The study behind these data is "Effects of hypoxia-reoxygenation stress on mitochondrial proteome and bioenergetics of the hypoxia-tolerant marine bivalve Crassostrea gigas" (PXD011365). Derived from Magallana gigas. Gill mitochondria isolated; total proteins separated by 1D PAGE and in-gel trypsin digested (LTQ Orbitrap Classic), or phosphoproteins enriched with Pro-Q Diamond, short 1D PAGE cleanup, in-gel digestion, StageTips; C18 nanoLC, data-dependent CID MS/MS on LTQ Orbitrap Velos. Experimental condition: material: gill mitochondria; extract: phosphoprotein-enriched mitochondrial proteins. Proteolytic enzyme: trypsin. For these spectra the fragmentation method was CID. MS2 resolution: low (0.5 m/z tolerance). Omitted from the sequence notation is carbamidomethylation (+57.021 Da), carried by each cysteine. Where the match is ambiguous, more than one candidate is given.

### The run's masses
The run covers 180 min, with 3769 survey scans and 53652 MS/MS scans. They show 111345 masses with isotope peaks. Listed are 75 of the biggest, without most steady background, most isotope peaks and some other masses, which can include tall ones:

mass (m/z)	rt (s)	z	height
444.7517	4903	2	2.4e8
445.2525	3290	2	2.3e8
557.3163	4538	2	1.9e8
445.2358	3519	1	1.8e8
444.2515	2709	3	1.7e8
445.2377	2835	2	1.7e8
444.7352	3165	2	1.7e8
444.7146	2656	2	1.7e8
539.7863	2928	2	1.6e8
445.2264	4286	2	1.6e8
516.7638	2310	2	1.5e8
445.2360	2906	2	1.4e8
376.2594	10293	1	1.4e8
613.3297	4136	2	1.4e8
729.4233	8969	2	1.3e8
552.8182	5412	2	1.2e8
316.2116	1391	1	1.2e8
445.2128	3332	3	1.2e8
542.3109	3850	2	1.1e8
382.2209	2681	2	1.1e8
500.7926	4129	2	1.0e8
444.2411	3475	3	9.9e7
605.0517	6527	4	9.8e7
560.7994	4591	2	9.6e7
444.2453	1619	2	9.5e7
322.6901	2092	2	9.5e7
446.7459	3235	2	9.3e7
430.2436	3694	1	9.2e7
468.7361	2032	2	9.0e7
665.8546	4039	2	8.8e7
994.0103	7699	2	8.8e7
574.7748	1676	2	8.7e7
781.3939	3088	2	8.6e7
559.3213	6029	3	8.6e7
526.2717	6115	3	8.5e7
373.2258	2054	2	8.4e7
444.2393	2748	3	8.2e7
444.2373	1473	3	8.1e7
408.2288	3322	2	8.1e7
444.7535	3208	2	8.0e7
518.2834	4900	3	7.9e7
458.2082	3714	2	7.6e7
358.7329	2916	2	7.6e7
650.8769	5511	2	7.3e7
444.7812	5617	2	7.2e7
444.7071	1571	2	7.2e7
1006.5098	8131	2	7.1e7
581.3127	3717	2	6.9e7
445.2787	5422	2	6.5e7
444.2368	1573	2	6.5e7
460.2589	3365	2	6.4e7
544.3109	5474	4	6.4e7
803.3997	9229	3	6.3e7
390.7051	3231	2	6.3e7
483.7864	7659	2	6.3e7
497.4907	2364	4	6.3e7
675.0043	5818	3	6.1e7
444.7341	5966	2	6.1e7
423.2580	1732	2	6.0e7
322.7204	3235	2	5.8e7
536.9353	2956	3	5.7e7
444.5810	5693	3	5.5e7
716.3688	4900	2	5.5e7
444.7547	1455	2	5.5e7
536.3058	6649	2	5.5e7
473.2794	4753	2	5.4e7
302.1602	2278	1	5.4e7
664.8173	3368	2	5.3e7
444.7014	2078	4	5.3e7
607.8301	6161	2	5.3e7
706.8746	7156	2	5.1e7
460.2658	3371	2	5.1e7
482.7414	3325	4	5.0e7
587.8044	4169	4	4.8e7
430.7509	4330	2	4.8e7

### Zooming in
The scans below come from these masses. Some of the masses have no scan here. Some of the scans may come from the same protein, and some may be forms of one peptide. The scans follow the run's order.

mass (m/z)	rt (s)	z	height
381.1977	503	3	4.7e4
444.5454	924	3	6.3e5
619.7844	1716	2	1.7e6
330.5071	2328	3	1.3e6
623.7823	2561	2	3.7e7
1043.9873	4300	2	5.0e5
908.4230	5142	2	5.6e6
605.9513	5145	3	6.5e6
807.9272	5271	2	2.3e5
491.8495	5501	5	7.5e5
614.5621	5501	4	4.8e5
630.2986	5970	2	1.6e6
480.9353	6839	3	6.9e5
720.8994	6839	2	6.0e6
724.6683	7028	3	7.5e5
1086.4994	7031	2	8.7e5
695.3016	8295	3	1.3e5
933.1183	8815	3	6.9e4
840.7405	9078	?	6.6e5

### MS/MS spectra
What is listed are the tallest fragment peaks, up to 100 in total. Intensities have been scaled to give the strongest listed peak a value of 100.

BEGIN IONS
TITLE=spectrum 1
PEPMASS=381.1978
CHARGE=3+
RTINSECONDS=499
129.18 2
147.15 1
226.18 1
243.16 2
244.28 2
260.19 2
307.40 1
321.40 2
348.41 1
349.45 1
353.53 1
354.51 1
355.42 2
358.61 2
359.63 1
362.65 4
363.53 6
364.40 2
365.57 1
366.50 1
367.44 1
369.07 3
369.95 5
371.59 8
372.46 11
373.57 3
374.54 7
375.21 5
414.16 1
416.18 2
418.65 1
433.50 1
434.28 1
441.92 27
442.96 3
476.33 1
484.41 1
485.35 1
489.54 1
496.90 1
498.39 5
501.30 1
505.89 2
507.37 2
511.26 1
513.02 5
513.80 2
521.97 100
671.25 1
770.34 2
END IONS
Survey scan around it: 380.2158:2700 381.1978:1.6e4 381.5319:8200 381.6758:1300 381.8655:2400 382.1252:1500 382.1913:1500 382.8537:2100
Candidate peptides:
1. VCRPQEPQK [secure, 99%]
Source protein: a variant or close relative of LRAT domain-containing protein (A0A8W8L634, Magallana gigas)
Assignments: [(363.53, "y_6²⁺"), (372.46, "y_3"), (373.57, "y_3 iso1"), (375.21, "precursor-H2O³⁺"), (441.92, "y_7²⁺"), (498.39, "b_8²⁺"), (521.97, "y_8²⁺")]

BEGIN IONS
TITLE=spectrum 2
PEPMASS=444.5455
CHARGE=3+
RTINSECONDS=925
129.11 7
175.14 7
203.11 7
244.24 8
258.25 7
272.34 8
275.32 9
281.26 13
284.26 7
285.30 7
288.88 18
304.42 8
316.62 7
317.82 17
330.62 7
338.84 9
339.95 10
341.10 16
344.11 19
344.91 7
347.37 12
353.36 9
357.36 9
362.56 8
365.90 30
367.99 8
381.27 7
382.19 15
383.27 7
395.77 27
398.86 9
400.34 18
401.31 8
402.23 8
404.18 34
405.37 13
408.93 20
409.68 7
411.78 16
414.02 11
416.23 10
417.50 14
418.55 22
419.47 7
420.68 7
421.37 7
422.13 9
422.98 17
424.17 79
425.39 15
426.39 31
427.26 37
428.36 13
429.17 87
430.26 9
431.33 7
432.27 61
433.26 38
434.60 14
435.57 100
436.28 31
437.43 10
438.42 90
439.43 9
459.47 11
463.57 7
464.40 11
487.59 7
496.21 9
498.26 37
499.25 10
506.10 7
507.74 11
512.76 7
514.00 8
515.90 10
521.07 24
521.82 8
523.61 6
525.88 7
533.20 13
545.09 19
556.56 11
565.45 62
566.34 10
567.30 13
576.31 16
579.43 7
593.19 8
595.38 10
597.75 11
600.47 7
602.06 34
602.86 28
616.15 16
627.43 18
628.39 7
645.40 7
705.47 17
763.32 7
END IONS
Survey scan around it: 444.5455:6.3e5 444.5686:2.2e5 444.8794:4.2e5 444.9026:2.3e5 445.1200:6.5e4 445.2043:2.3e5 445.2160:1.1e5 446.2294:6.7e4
Candidate peptides:
1. HFNVEEGDEKK [secure, 99%]
Source protein: Novel STAND NTPase 3 domain-containing protein (CGI_10005979, K1QEP6, Magallana gigas)
Assignments: [(258.25, "y_2-NH3"), (275.32, "y_2"), (288.88, "y_5²⁺"), (353.36, "y_6²⁺"), (381.27, "b_3-H2O"), (382.19, "b_3-NH3"), (404.18, "y_3"), (405.37, "y_3 iso1"), (498.26, "b_4"), (499.25, "b_4 iso1"), (576.31, "y_5"), (597.75, "y_10²⁺"), (627.43, "b_5"), (628.39, "b_5 iso1"), (705.47, "y_6")]

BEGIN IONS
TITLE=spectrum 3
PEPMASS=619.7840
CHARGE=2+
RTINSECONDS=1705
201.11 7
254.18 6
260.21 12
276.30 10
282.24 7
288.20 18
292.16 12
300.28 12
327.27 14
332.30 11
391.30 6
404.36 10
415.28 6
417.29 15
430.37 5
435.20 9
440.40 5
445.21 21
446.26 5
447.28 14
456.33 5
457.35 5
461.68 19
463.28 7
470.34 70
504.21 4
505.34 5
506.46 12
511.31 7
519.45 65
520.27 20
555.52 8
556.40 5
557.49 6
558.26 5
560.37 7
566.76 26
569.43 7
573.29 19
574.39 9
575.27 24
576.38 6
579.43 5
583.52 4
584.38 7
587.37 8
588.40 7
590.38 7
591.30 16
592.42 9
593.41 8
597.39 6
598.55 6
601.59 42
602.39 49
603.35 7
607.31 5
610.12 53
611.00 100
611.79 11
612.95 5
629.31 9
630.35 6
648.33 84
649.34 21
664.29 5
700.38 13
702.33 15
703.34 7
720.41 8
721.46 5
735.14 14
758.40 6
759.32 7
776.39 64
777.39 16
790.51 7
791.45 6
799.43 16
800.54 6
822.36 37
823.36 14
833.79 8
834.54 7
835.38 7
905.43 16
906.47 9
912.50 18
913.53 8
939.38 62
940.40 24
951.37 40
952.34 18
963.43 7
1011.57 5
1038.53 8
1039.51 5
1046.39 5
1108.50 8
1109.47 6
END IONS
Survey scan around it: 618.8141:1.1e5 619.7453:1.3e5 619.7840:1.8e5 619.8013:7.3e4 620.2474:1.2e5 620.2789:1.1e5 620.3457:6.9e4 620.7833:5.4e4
Candidate peptides:
1. EAVYQEDQTR [secure, 99%]
Source protein: ATP synthase F(0) complex subunit e, mitochondrial (CGI_10028023, K1REP0, Magallana gigas)
Assignments: [(201.11, "b_2"), (276.30, "y_2"), (282.24, "b_3-H2O"), (300.28, "b_3"), (404.36, "y_3"), (435.20, "a_4"), (445.21, "b_4-H2O"), (463.28, "b_4"), (470.34, "y_7²⁺"), (519.45, "y_4"), (520.27, "y_4 iso1"), (555.52, "y_9²⁺"), (573.29, "b_5-H2O"), (574.39, "b_5-H2O iso1"), (591.30, "b_5"), (611.00, "precursor-H2O²⁺"), (648.33, "y_5"), (649.34, "y_5 iso1"), (702.33, "b_6-H2O"), (720.41, "b_6"), (721.46, "b_6 iso1"), (758.40, "y_6-H2O"), (759.32, "y_6-NH3"), (776.39, "y_6"), (777.39, "y_6 iso1"), (835.38, "b_7"), (939.38, "y_7"), (940.40, "y_7 iso1"), (963.43, "b_8"), (1038.53, "y_8"), (1039.51, "y_8 iso1"), (1046.39, "b_9-H2O")]

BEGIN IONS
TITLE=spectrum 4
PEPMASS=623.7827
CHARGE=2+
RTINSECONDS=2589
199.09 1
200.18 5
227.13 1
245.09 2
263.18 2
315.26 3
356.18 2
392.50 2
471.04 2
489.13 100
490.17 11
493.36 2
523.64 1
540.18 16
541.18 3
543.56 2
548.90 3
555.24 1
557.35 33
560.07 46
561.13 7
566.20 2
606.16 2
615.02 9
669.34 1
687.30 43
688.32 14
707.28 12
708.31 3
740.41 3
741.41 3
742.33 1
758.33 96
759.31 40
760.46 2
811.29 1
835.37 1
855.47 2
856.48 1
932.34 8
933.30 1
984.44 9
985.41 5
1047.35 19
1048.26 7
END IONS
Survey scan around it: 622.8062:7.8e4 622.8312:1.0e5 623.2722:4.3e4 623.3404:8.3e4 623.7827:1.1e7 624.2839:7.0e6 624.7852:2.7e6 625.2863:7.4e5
Candidate peptides:
1. AKDPQFAPEED [secure, 99%]
Source protein: ATP synthase F(0) complex subunit e, mitochondrial (CGI_10028023, K1REP0, Magallana gigas)
Assignments: [(200.18, "b_2"), (315.26, "b_3"), (489.13, "y_4"), (490.17, "y_4 iso1"), (540.18, "b_5"), (541.18, "b_5 iso1"), (557.35, "b_10²⁺"), (560.07, "y_5"), (561.13, "y_5 iso1"), (615.02, "precursor-H2O²⁺"), (687.30, "b_6"), (688.32, "b_6 iso1"), (707.28, "y_6"), (708.31, "y_6 iso1"), (740.41, "b_7-H2O"), (741.41, "b_7-NH3"), (742.33, "b_7-NH3 iso1"), (758.33, "b_7"), (759.31, "b_7 iso1"), (932.34, "y_8"), (933.30, "y_8 iso1"), (984.44, "b_9"), (985.41, "b_9 iso1"), (1047.35, "y_9"), (1048.26, "y_9 iso1")]

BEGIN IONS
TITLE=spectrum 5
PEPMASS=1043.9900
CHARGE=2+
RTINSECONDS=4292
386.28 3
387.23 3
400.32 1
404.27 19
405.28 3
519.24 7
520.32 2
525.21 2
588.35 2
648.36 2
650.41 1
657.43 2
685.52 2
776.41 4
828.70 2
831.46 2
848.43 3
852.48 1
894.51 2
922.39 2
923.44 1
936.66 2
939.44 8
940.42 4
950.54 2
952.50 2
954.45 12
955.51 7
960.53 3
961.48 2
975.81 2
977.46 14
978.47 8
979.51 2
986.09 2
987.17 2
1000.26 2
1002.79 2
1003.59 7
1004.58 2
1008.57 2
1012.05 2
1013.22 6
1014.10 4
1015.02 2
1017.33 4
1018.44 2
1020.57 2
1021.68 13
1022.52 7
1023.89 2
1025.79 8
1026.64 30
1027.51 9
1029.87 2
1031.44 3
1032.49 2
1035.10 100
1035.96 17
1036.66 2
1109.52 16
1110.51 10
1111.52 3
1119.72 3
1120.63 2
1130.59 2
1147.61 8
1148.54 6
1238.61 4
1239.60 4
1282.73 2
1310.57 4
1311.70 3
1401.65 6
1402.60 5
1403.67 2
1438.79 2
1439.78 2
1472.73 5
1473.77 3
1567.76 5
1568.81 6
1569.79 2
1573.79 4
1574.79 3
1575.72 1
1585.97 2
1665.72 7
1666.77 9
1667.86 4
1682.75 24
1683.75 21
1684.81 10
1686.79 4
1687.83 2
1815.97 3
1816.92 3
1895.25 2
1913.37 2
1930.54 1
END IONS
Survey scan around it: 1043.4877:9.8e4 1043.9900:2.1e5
Candidate peptides:
1. NRELTAYEAVYQEDQTR picked at isotope +1 [favoured, 65%]
2. NRELTAYEAVYQ[Deamidated]EDQTR [outside chance, 15%]
Source protein: ATP synthase F(0) complex subunit e, mitochondrial (CGI_10028023, K1REP0, Magallana gigas), if the peptide is right
Assignments, taking the likeliest candidate: [(386.28, "y_3-H2O"), (387.23, "y_3-NH3"), (404.27, "y_3"), (405.28, "y_3 iso1"), (519.24, "y_4"), (520.32, "y_4 iso1"), (776.41, "y_6"), (831.46, "b_7-NH3"), (848.43, "b_7"), (922.39, "y_7-NH3"), (923.44, "y_7-NH3 iso1"), (939.44, "y_7"), (940.42, "y_7 iso1"), (960.53, "b_8-NH3"), (961.48, "b_8-NH3 iso1"), (977.46, "b_8"), (978.47, "b_8 iso1"), (1031.44, "b_9-NH3"), (1032.49, "b_9-NH3 iso1"), (1109.52, "y_9"), (1110.51, "y_9 iso1"), (1147.61, "b_10"), (1148.54, "b_10 iso1"), (1238.61, "y_10"), (1239.60, "y_10 iso1"), (1282.73, "a_11"), (1310.57, "b_11"), (1311.70, "b_11 iso1"), (1401.65, "y_11"), (1402.60, "y_11 iso1"), (1438.79, "b_12"), (1439.78, "b_12 iso1"), (1472.73, "y_12"), (1473.77, "y_12 iso1"), (1567.76, "b_13"), (1573.79, "y_13"), (1574.79, "y_13 iso1"), (1665.72, "b_14-NH3"), (1666.77, "b_14-NH3 iso1"), (1682.75, "b_14"), (1683.75, "b_14 iso1"), (1686.79, "y_14"), (1687.83, "y_14 iso1"), (1815.97, "y_15"), (1816.92, "y_15 iso1")]

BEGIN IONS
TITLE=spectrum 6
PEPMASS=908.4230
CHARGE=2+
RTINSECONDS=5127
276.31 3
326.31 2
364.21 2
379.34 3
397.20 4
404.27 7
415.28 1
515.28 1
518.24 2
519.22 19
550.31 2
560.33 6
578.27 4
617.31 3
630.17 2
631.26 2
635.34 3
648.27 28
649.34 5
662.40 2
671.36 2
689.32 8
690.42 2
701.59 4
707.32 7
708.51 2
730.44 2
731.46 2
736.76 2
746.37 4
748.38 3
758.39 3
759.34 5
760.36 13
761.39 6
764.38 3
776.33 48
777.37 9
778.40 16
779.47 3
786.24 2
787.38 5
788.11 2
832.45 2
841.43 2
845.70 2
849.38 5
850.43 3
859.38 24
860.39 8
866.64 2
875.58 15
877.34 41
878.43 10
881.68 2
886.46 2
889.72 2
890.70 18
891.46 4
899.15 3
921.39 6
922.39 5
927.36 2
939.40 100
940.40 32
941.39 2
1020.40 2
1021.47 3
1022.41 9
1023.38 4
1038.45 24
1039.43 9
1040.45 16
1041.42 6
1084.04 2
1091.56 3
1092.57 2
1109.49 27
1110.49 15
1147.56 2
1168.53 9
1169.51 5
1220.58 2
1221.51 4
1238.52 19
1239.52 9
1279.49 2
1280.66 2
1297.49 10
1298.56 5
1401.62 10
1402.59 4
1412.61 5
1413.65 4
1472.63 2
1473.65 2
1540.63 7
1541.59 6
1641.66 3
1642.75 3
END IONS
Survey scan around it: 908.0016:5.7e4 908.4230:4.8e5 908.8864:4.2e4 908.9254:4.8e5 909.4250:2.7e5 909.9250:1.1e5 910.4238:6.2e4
Compared with scan 3, the neutral mass is about 577.28 Da heavier. Shared peaks include scan 3's y_3, y_4, y_5, y_6, y_7 and y_8. Shifted by that mass: that scan's b_2 to 778.40 (b_7 here), b_3 to 877.34 (b_8 here), b_4 to 1040.45 (b_9 here), b_5 to 1168.53 (b_10 here), b_6 to 1297.49 (b_11 here).
Candidate peptides:
1. ELTAYEAVYQEDQTR [secure, 99%]
Source protein: ATP synthase F(0) complex subunit e, mitochondrial (CGI_10028023, K1REP0, Magallana gigas)
Assignments: [(397.20, "b_4-H2O"), (404.27, "y_3"), (519.22, "y_4"), (560.33, "b_5-H2O"), (578.27, "b_5"), (630.17, "y_5-H2O"), (648.27, "y_5"), (649.34, "y_5 iso1"), (689.32, "b_6-H2O"), (690.42, "b_6-H2O iso1"), (707.32, "b_6"), (708.51, "b_6 iso1"), (758.39, "y_6-H2O"), (759.34, "y_6-NH3"), (760.36, "b_7-H2O"), (761.39, "b_7-H2O iso1"), (776.33, "y_6"), (777.37, "y_6 iso1"), (778.40, "b_7"), (779.47, "b_7 iso1"), (787.38, "y_13²⁺"), (849.38, "a_8"), (859.38, "b_8-H2O"), (860.39, "b_8-H2O iso1"), (877.34, "b_8"), (878.43, "b_8 iso1"), (921.39, "y_7-H2O"), (939.40, "y_7"), (940.40, "y_7 iso1"), (1021.47, "y_8-NH3"), (1022.41, "b_9-H2O"), (1023.38, "b_9-H2O iso1"), (1038.45, "y_8"), (1039.43, "y_8 iso1"), (1040.45, "b_9"), (1041.42, "b_9 iso1"), (1091.56, "y_9-H2O"), (1092.57, "y_9-H2O iso1"), (1109.49, "y_9"), (1110.49, "y_9 iso1"), (1168.53, "b_10"), (1169.51, "b_10 iso1"), (1220.58, "y_10-H2O"), (1221.51, "y_10-NH3"), (1238.52, "y_10"), (1239.52, "y_10 iso1"), (1297.49, "b_11"), (1298.56, "b_11 iso1"), (1401.62, "y_11"), (1402.59, "y_11 iso1"), (1412.61, "b_12"), (1413.65, "b_12 iso1"), (1540.63, "b_13"), (1541.59, "b_13 iso1"), (1641.66, "b_14"), (1642.75, "b_14 iso1")]

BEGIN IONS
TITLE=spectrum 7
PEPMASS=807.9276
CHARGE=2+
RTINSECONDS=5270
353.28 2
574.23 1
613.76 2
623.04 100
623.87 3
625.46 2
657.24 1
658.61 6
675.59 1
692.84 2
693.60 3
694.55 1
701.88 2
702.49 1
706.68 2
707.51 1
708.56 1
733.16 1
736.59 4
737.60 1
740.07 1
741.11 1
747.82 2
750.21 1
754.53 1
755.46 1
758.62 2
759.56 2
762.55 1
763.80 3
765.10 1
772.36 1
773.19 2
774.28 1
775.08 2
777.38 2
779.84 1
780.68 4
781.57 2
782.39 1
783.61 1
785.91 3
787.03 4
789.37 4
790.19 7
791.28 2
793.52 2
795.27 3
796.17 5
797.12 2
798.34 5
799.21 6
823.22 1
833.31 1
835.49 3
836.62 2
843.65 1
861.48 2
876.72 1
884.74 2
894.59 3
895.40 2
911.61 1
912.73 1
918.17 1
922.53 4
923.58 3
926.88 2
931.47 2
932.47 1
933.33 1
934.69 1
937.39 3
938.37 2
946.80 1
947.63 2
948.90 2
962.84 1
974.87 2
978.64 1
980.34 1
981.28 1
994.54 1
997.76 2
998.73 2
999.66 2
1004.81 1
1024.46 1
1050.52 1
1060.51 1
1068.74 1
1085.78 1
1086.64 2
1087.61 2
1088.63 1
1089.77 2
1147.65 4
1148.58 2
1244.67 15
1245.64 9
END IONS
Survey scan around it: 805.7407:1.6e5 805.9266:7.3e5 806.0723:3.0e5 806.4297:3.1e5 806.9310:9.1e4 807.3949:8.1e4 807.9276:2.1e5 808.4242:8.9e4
Candidate peptides:
1. VLSAPPGASPLSFSER [secure, 99%]
Source protein: a variant or close relative of alanine--glyoxylate transaminase (A0A8W8JVV6, Magallana gigas)
Assignments: [(623.04, "y_12²⁺"), (625.46, "y_5"), (693.60, "b_8"), (694.55, "b_8 iso1"), (701.88, "y_14²⁺"), (758.62, "y_15²⁺"), (835.49, "y_7"), (922.53, "y_8"), (923.58, "y_8 iso1"), (1147.65, "y_11"), (1148.58, "y_11 iso1"), (1244.67, "y_12"), (1245.64, "y_12 iso1")]

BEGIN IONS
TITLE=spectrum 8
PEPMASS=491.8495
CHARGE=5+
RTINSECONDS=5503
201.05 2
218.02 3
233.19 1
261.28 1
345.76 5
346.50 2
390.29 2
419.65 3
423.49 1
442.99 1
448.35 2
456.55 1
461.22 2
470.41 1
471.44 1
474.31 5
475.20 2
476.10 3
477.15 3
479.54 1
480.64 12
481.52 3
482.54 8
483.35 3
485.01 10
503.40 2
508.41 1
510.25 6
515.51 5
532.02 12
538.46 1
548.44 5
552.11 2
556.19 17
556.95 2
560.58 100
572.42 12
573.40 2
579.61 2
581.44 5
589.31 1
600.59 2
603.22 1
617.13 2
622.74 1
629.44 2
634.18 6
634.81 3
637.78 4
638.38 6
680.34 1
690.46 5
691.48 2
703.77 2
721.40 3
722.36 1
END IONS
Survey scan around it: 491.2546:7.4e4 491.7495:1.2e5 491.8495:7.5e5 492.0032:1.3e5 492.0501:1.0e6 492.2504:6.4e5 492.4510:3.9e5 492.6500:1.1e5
Candidate peptides:
1. GCNSHWAVYIGKDEVVHLVGSK [secure, 99%]
Source protein: LRAT domain-containing protein (A0A8W8L634, Magallana gigas)
Assignments: [(218.02, "b_2"), (556.19, "b_5"), (572.42, "y_16³⁺"), (721.40, "y_7-H2O"), (722.36, "y_7-H2O iso1")]

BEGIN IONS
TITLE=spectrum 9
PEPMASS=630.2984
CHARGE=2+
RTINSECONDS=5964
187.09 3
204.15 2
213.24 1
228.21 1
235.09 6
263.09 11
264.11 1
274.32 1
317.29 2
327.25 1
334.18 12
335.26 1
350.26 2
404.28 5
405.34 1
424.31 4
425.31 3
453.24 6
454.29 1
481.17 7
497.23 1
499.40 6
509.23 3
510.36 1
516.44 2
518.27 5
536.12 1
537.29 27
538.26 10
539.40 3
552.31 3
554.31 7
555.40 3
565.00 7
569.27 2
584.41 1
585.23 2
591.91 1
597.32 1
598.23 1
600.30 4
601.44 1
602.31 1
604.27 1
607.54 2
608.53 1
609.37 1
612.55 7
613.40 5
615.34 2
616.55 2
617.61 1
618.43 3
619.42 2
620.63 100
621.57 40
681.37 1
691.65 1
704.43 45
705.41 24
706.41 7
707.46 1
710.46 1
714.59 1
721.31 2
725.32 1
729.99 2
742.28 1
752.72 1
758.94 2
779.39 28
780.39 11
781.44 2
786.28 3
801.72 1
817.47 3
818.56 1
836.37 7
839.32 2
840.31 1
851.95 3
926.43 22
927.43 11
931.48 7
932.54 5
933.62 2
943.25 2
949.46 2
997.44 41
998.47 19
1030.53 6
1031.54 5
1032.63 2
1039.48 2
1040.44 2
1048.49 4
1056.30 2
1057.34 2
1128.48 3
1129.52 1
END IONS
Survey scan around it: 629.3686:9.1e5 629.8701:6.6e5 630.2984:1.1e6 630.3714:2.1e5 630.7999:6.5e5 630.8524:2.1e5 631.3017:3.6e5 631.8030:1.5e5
Candidate peptides:
1. MMAFFNNSLGK [secure, 99%]
Source protein: LRAT domain-containing protein (A0A8W8L634, Magallana gigas)
Assignments: [(187.09, "y_2-NH3"), (204.15, "y_2"), (235.09, "a_2"), (263.09, "b_2"), (317.29, "y_3"), (334.18, "b_3"), (404.28, "y_4"), (405.34, "y_4 iso1"), (453.24, "a_4"), (481.17, "b_4"), (499.40, "y_9²⁺"), (518.27, "y_5"), (600.30, "a_5"), (779.39, "y_7"), (780.39, "y_7 iso1"), (926.43, "y_8"), (927.43, "y_8 iso1"), (997.44, "y_9"), (998.47, "y_9 iso1"), (1039.48, "b_9-NH3"), (1128.48, "y_10"), (1129.52, "y_10 iso1")]

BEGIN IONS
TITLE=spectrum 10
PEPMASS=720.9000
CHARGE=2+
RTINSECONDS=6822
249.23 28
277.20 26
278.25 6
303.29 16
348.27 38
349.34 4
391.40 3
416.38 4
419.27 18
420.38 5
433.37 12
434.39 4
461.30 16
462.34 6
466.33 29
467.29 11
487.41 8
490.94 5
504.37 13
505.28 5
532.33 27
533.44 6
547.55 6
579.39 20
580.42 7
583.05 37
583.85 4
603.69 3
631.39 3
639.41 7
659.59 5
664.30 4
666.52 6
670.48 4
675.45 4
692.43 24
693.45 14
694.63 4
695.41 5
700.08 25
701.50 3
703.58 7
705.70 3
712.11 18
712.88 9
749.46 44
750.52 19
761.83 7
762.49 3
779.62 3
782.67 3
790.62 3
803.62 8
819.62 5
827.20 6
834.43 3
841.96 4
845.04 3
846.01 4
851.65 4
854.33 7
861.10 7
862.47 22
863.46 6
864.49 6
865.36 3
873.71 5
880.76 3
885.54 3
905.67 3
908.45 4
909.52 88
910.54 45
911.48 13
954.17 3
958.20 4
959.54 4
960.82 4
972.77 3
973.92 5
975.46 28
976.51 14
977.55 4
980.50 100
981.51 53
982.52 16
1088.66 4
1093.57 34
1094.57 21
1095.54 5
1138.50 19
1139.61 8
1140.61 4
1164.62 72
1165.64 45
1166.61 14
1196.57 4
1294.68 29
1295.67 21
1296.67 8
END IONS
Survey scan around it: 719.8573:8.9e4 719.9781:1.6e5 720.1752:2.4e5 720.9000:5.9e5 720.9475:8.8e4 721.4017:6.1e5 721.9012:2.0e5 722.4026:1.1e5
Candidate peptides:
1. YIALACGLIYGVK [secure, 99%]
Source protein: ATP synthase F(0) complex subunit e, mitochondrial (CGI_10028023, K1REP0, Magallana gigas)
Assignments: [(249.23, "a_2"), (277.20, "b_2"), (303.29, "y_3"), (348.27, "b_3"), (433.37, "a_4"), (461.30, "b_4"), (462.34, "b_4 iso1"), (466.33, "y_4"), (467.29, "y_4 iso1"), (504.37, "a_5"), (532.33, "b_5"), (533.44, "b_5 iso1"), (579.39, "y_5"), (580.42, "y_5 iso1"), (583.05, "y_11²⁺"), (639.41, "y_12²⁺"), (675.45, "y_6-NH3"), (692.43, "y_6"), (693.45, "y_6 iso1"), (712.11, "precursor-H2O²⁺"), (749.46, "y_7"), (750.52, "y_7 iso1"), (834.43, "a_8"), (862.47, "b_8"), (863.46, "b_8 iso1"), (909.52, "y_8"), (910.54, "y_8 iso1"), (975.46, "b_9"), (976.51, "b_9 iso1"), (980.50, "y_9"), (981.51, "y_9 iso1"), (1093.57, "y_10"), (1094.57, "y_10 iso1"), (1138.50, "b_10"), (1139.61, "b_10 iso1"), (1164.62, "y_11"), (1165.64, "y_11 iso1"), (1294.68, "b_12"), (1295.67, "b_12 iso1")]

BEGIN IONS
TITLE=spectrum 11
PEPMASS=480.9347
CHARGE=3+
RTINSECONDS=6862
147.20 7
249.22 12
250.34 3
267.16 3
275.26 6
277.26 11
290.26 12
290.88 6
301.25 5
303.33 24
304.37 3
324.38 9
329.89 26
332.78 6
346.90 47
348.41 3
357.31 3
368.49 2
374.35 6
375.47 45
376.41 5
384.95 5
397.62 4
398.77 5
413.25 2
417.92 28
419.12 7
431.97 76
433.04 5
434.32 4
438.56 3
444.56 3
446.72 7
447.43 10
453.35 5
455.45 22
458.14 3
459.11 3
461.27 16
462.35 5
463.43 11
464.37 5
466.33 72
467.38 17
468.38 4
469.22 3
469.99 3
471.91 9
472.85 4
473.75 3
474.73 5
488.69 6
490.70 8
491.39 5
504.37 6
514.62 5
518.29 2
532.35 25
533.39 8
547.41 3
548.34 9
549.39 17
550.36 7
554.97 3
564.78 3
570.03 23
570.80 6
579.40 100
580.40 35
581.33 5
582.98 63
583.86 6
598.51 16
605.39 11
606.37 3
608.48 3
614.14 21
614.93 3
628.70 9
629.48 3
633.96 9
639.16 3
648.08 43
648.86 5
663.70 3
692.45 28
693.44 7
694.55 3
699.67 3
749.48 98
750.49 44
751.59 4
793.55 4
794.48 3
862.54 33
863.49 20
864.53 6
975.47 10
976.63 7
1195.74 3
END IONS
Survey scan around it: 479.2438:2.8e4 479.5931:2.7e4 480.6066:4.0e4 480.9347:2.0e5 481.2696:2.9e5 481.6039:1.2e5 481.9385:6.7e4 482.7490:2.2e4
The same neutral mass as scan 10, at another charge. The peaks in common include that scan's b_5, b_8, b_9, y_3, y_4, y_5, y_7 and y_11²⁺.
Candidate peptides:
1. YIALACGLIYGVK [secure, 99%]
Source protein: ATP synthase F(0) complex subunit e, mitochondrial (CGI_10028023, K1REP0, Magallana gigas)
Assignments: [(147.20, "y_1"), (249.22, "a_2"), (277.26, "b_2"), (290.26, "y_5²⁺"), (303.33, "y_3"), (346.90, "y_6²⁺ or b_6²⁺"), (375.47, "y_7²⁺ or b_7²⁺"), (431.97, "b_8²⁺"), (455.45, "y_8²⁺"), (461.27, "b_4"), (462.35, "b_4 iso1"), (466.33, "y_4"), (467.38, "y_4 iso1"), (532.35, "b_5"), (533.39, "b_5 iso1"), (547.41, "y_10²⁺"), (570.03, "b_10²⁺"), (579.40, "y_5"), (580.40, "y_5 iso1"), (582.98, "y_11²⁺"), (598.51, "b_11²⁺"), (648.08, "b_12²⁺"), (692.45, "y_6 or b_6"), (749.48, "y_7"), (750.49, "y_7 iso1"), (862.54, "b_8"), (863.49, "b_8 iso1"), (975.47, "b_9"), (976.63, "b_9 iso1"), (1195.74, "b_11")]

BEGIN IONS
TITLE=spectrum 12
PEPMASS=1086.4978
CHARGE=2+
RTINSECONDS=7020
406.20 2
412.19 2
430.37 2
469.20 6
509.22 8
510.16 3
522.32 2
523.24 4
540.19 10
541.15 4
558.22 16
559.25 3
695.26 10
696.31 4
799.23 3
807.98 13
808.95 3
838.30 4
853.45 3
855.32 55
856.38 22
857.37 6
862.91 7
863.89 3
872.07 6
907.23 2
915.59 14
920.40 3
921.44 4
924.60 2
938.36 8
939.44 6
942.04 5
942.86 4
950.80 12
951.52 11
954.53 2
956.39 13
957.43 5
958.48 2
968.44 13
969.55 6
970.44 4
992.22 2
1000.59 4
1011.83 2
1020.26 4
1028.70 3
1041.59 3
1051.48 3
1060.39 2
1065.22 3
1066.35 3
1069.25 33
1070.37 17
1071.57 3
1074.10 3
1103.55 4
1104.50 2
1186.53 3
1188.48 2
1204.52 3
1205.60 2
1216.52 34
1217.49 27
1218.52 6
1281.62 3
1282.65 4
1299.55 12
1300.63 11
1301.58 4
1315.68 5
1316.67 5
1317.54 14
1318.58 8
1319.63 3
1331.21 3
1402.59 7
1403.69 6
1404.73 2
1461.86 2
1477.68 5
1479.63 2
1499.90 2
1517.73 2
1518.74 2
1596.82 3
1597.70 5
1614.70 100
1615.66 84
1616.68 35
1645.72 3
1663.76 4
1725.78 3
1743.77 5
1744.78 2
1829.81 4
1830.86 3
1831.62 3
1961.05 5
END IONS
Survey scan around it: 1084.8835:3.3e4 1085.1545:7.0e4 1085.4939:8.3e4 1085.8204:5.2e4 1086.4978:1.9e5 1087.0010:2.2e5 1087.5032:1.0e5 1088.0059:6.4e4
Candidate peptides: unknown

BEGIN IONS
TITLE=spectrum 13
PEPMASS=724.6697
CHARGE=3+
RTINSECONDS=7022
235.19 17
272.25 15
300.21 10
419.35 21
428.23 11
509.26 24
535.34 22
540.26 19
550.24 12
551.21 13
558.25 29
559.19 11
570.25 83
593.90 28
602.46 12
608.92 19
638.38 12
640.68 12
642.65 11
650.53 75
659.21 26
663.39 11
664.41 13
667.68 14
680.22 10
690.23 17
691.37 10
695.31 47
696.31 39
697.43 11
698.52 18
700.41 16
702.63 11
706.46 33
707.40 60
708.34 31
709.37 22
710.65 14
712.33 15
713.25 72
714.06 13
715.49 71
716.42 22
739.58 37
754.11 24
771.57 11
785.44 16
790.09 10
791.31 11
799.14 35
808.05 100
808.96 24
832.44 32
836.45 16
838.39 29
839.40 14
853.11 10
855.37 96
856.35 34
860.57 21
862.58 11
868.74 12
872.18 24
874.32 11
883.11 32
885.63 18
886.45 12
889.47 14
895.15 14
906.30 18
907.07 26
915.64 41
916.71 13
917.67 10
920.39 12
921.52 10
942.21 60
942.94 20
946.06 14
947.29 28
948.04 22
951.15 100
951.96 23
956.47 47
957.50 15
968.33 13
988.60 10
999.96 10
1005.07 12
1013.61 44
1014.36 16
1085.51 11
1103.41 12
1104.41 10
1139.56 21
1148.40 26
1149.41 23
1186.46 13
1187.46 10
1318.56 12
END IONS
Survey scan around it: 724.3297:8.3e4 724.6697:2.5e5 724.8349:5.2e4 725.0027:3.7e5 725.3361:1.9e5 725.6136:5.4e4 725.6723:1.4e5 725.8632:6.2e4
Candidate peptides: unknown

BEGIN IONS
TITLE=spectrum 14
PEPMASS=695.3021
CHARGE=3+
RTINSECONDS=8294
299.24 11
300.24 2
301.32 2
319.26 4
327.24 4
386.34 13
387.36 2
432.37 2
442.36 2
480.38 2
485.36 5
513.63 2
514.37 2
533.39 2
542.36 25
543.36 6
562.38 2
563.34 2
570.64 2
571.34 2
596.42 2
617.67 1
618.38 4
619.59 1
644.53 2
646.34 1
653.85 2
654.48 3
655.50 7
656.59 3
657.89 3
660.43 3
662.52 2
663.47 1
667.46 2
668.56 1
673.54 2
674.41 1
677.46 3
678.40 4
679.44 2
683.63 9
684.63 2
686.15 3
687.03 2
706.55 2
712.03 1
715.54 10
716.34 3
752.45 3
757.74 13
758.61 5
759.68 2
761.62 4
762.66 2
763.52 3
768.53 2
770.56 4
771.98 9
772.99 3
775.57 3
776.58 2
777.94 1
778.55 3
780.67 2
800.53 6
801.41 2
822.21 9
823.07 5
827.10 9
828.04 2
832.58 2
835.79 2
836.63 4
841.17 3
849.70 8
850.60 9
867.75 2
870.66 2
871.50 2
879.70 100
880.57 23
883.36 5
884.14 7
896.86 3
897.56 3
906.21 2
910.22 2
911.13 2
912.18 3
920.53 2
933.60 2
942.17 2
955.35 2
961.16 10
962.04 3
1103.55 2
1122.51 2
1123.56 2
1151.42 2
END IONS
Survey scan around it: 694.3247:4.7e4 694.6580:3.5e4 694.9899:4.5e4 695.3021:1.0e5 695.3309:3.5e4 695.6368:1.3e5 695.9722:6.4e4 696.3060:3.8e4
Candidate peptides: unknown

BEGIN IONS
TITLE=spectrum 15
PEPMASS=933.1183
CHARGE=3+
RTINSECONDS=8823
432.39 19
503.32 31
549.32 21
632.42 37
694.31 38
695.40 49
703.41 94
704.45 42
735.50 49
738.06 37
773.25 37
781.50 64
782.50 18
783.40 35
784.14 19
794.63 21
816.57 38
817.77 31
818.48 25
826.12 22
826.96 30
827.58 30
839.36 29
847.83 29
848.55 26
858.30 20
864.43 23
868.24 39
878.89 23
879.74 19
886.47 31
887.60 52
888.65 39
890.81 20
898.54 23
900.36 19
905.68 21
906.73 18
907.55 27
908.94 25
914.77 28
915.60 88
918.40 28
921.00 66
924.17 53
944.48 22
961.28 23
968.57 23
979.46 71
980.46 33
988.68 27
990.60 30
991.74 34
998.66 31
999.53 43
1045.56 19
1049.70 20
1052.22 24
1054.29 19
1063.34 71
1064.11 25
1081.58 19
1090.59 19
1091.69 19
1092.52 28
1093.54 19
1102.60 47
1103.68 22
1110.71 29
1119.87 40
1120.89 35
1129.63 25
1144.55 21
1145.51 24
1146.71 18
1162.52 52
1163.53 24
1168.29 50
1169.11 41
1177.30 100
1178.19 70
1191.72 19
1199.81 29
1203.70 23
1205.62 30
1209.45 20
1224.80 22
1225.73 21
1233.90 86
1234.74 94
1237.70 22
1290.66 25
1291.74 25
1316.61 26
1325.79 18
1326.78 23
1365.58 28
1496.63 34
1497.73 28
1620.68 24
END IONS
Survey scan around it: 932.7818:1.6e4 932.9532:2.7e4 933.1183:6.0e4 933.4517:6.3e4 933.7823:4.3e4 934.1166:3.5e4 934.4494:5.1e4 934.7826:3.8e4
Candidate peptides:
1. GSSVLDLENFFLDKEGTYSGQQAYK picked at isotope +1 [secure, 99%]
Source protein: Dehydrogenase/reductase SDR family member 13 (CGI_10014220, K1QSX2, Magallana gigas)
Assignments: [(694.31, "y_6"), (738.06, "y_13²⁺"), (781.50, "y_7"), (782.50, "y_7 iso1"), (783.40, "b_14²⁺ or b_8-H2O"), (794.63, "y_14²⁺"), (868.24, "y_15²⁺"), (898.54, "b_9-NH3"), (915.60, "b_9"), (944.48, "y_8"), (998.66, "y_17²⁺"), (1045.56, "y_9"), (1052.22, "b_19²⁺"), (1063.34, "y_18²⁺"), (1102.60, "y_10"), (1103.68, "y_10 iso1"), (1119.87, "y_19²⁺"), (1144.55, "b_21²⁺"), (1177.30, "y_20²⁺"), (1191.72, "b_11-H2O"), (1199.81, "b_22-H2O²⁺"), (1233.90, "y_21²⁺"), (1325.79, "b_24²⁺"), (1326.78, "y_23²⁺")]

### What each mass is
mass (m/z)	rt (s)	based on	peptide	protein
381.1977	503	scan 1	VCRPQEPQK	a variant or close relative of LRAT domain-containing protein (A0A8W8L634)
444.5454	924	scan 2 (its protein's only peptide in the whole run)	HFNVEEGDEKK	Novel STAND NTPase 3 domain-containing protein (K1QEP6) (rests on one peptide)
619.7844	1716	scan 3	EAVYQEDQTR	ATP synthase F(0) complex subunit e, mitochondrial (K1REP0)
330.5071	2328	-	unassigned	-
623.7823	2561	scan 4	AKDPQFAPEED	ATP synthase F(0) complex subunit e, mitochondrial (K1REP0)
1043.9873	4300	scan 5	NRELTAYEAVYQEDQTR picked at isotope +1 (uncertain)	ATP synthase F(0) complex subunit e, mitochondrial (K1REP0), if the peptide is right
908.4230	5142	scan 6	ELTAYEAVYQEDQTR	ATP synthase F(0) complex subunit e, mitochondrial (K1REP0)
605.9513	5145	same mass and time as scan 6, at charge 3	ELTAYEAVYQEDQTR	ATP synthase F(0) complex subunit e, mitochondrial (K1REP0)
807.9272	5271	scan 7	VLSAPPGASPLSFSER	a variant or close relative of alanine--glyoxylate transaminase (A0A8W8JVV6)
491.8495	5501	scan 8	GCNSHWAVYIGKDEVVHLVGSK	LRAT domain-containing protein (A0A8W8L634)
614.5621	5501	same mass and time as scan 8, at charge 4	GCNSHWAVYIGKDEVVHLVGSK	LRAT domain-containing protein (A0A8W8L634)
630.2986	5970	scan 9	MMAFFNNSLGK	LRAT domain-containing protein (A0A8W8L634)
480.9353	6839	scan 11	YIALACGLIYGVK	ATP synthase F(0) complex subunit e, mitochondrial (K1REP0)
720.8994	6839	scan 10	YIALACGLIYGVK	ATP synthase F(0) complex subunit e, mitochondrial (K1REP0)
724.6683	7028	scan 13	unassigned	-
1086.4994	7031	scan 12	unassigned	-
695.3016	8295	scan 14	unassigned	-
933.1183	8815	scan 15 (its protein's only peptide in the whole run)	GSSVLDLENFFLDKEGTYSGQQAYK picked at isotope +1	Dehydrogenase/reductase SDR family member 13 (K1QSX2) (rests on one peptide)
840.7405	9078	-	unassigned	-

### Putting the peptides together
- Scans 1, 8 and 9: 3 peptides of LRAT domain-containing protein (A0A8W8L634, Magallana gigas) or of its close relatives.
- Scans 3, 4, 6, 10 and 11: 4 peptides of ATP synthase F(0) complex subunit e, mitochondrial (CGI_10028023, K1REP0, Magallana gigas). These scans cover residues 21-33, 37-51 and 91-101 of its 101 residues. Scan 5 may belong here too.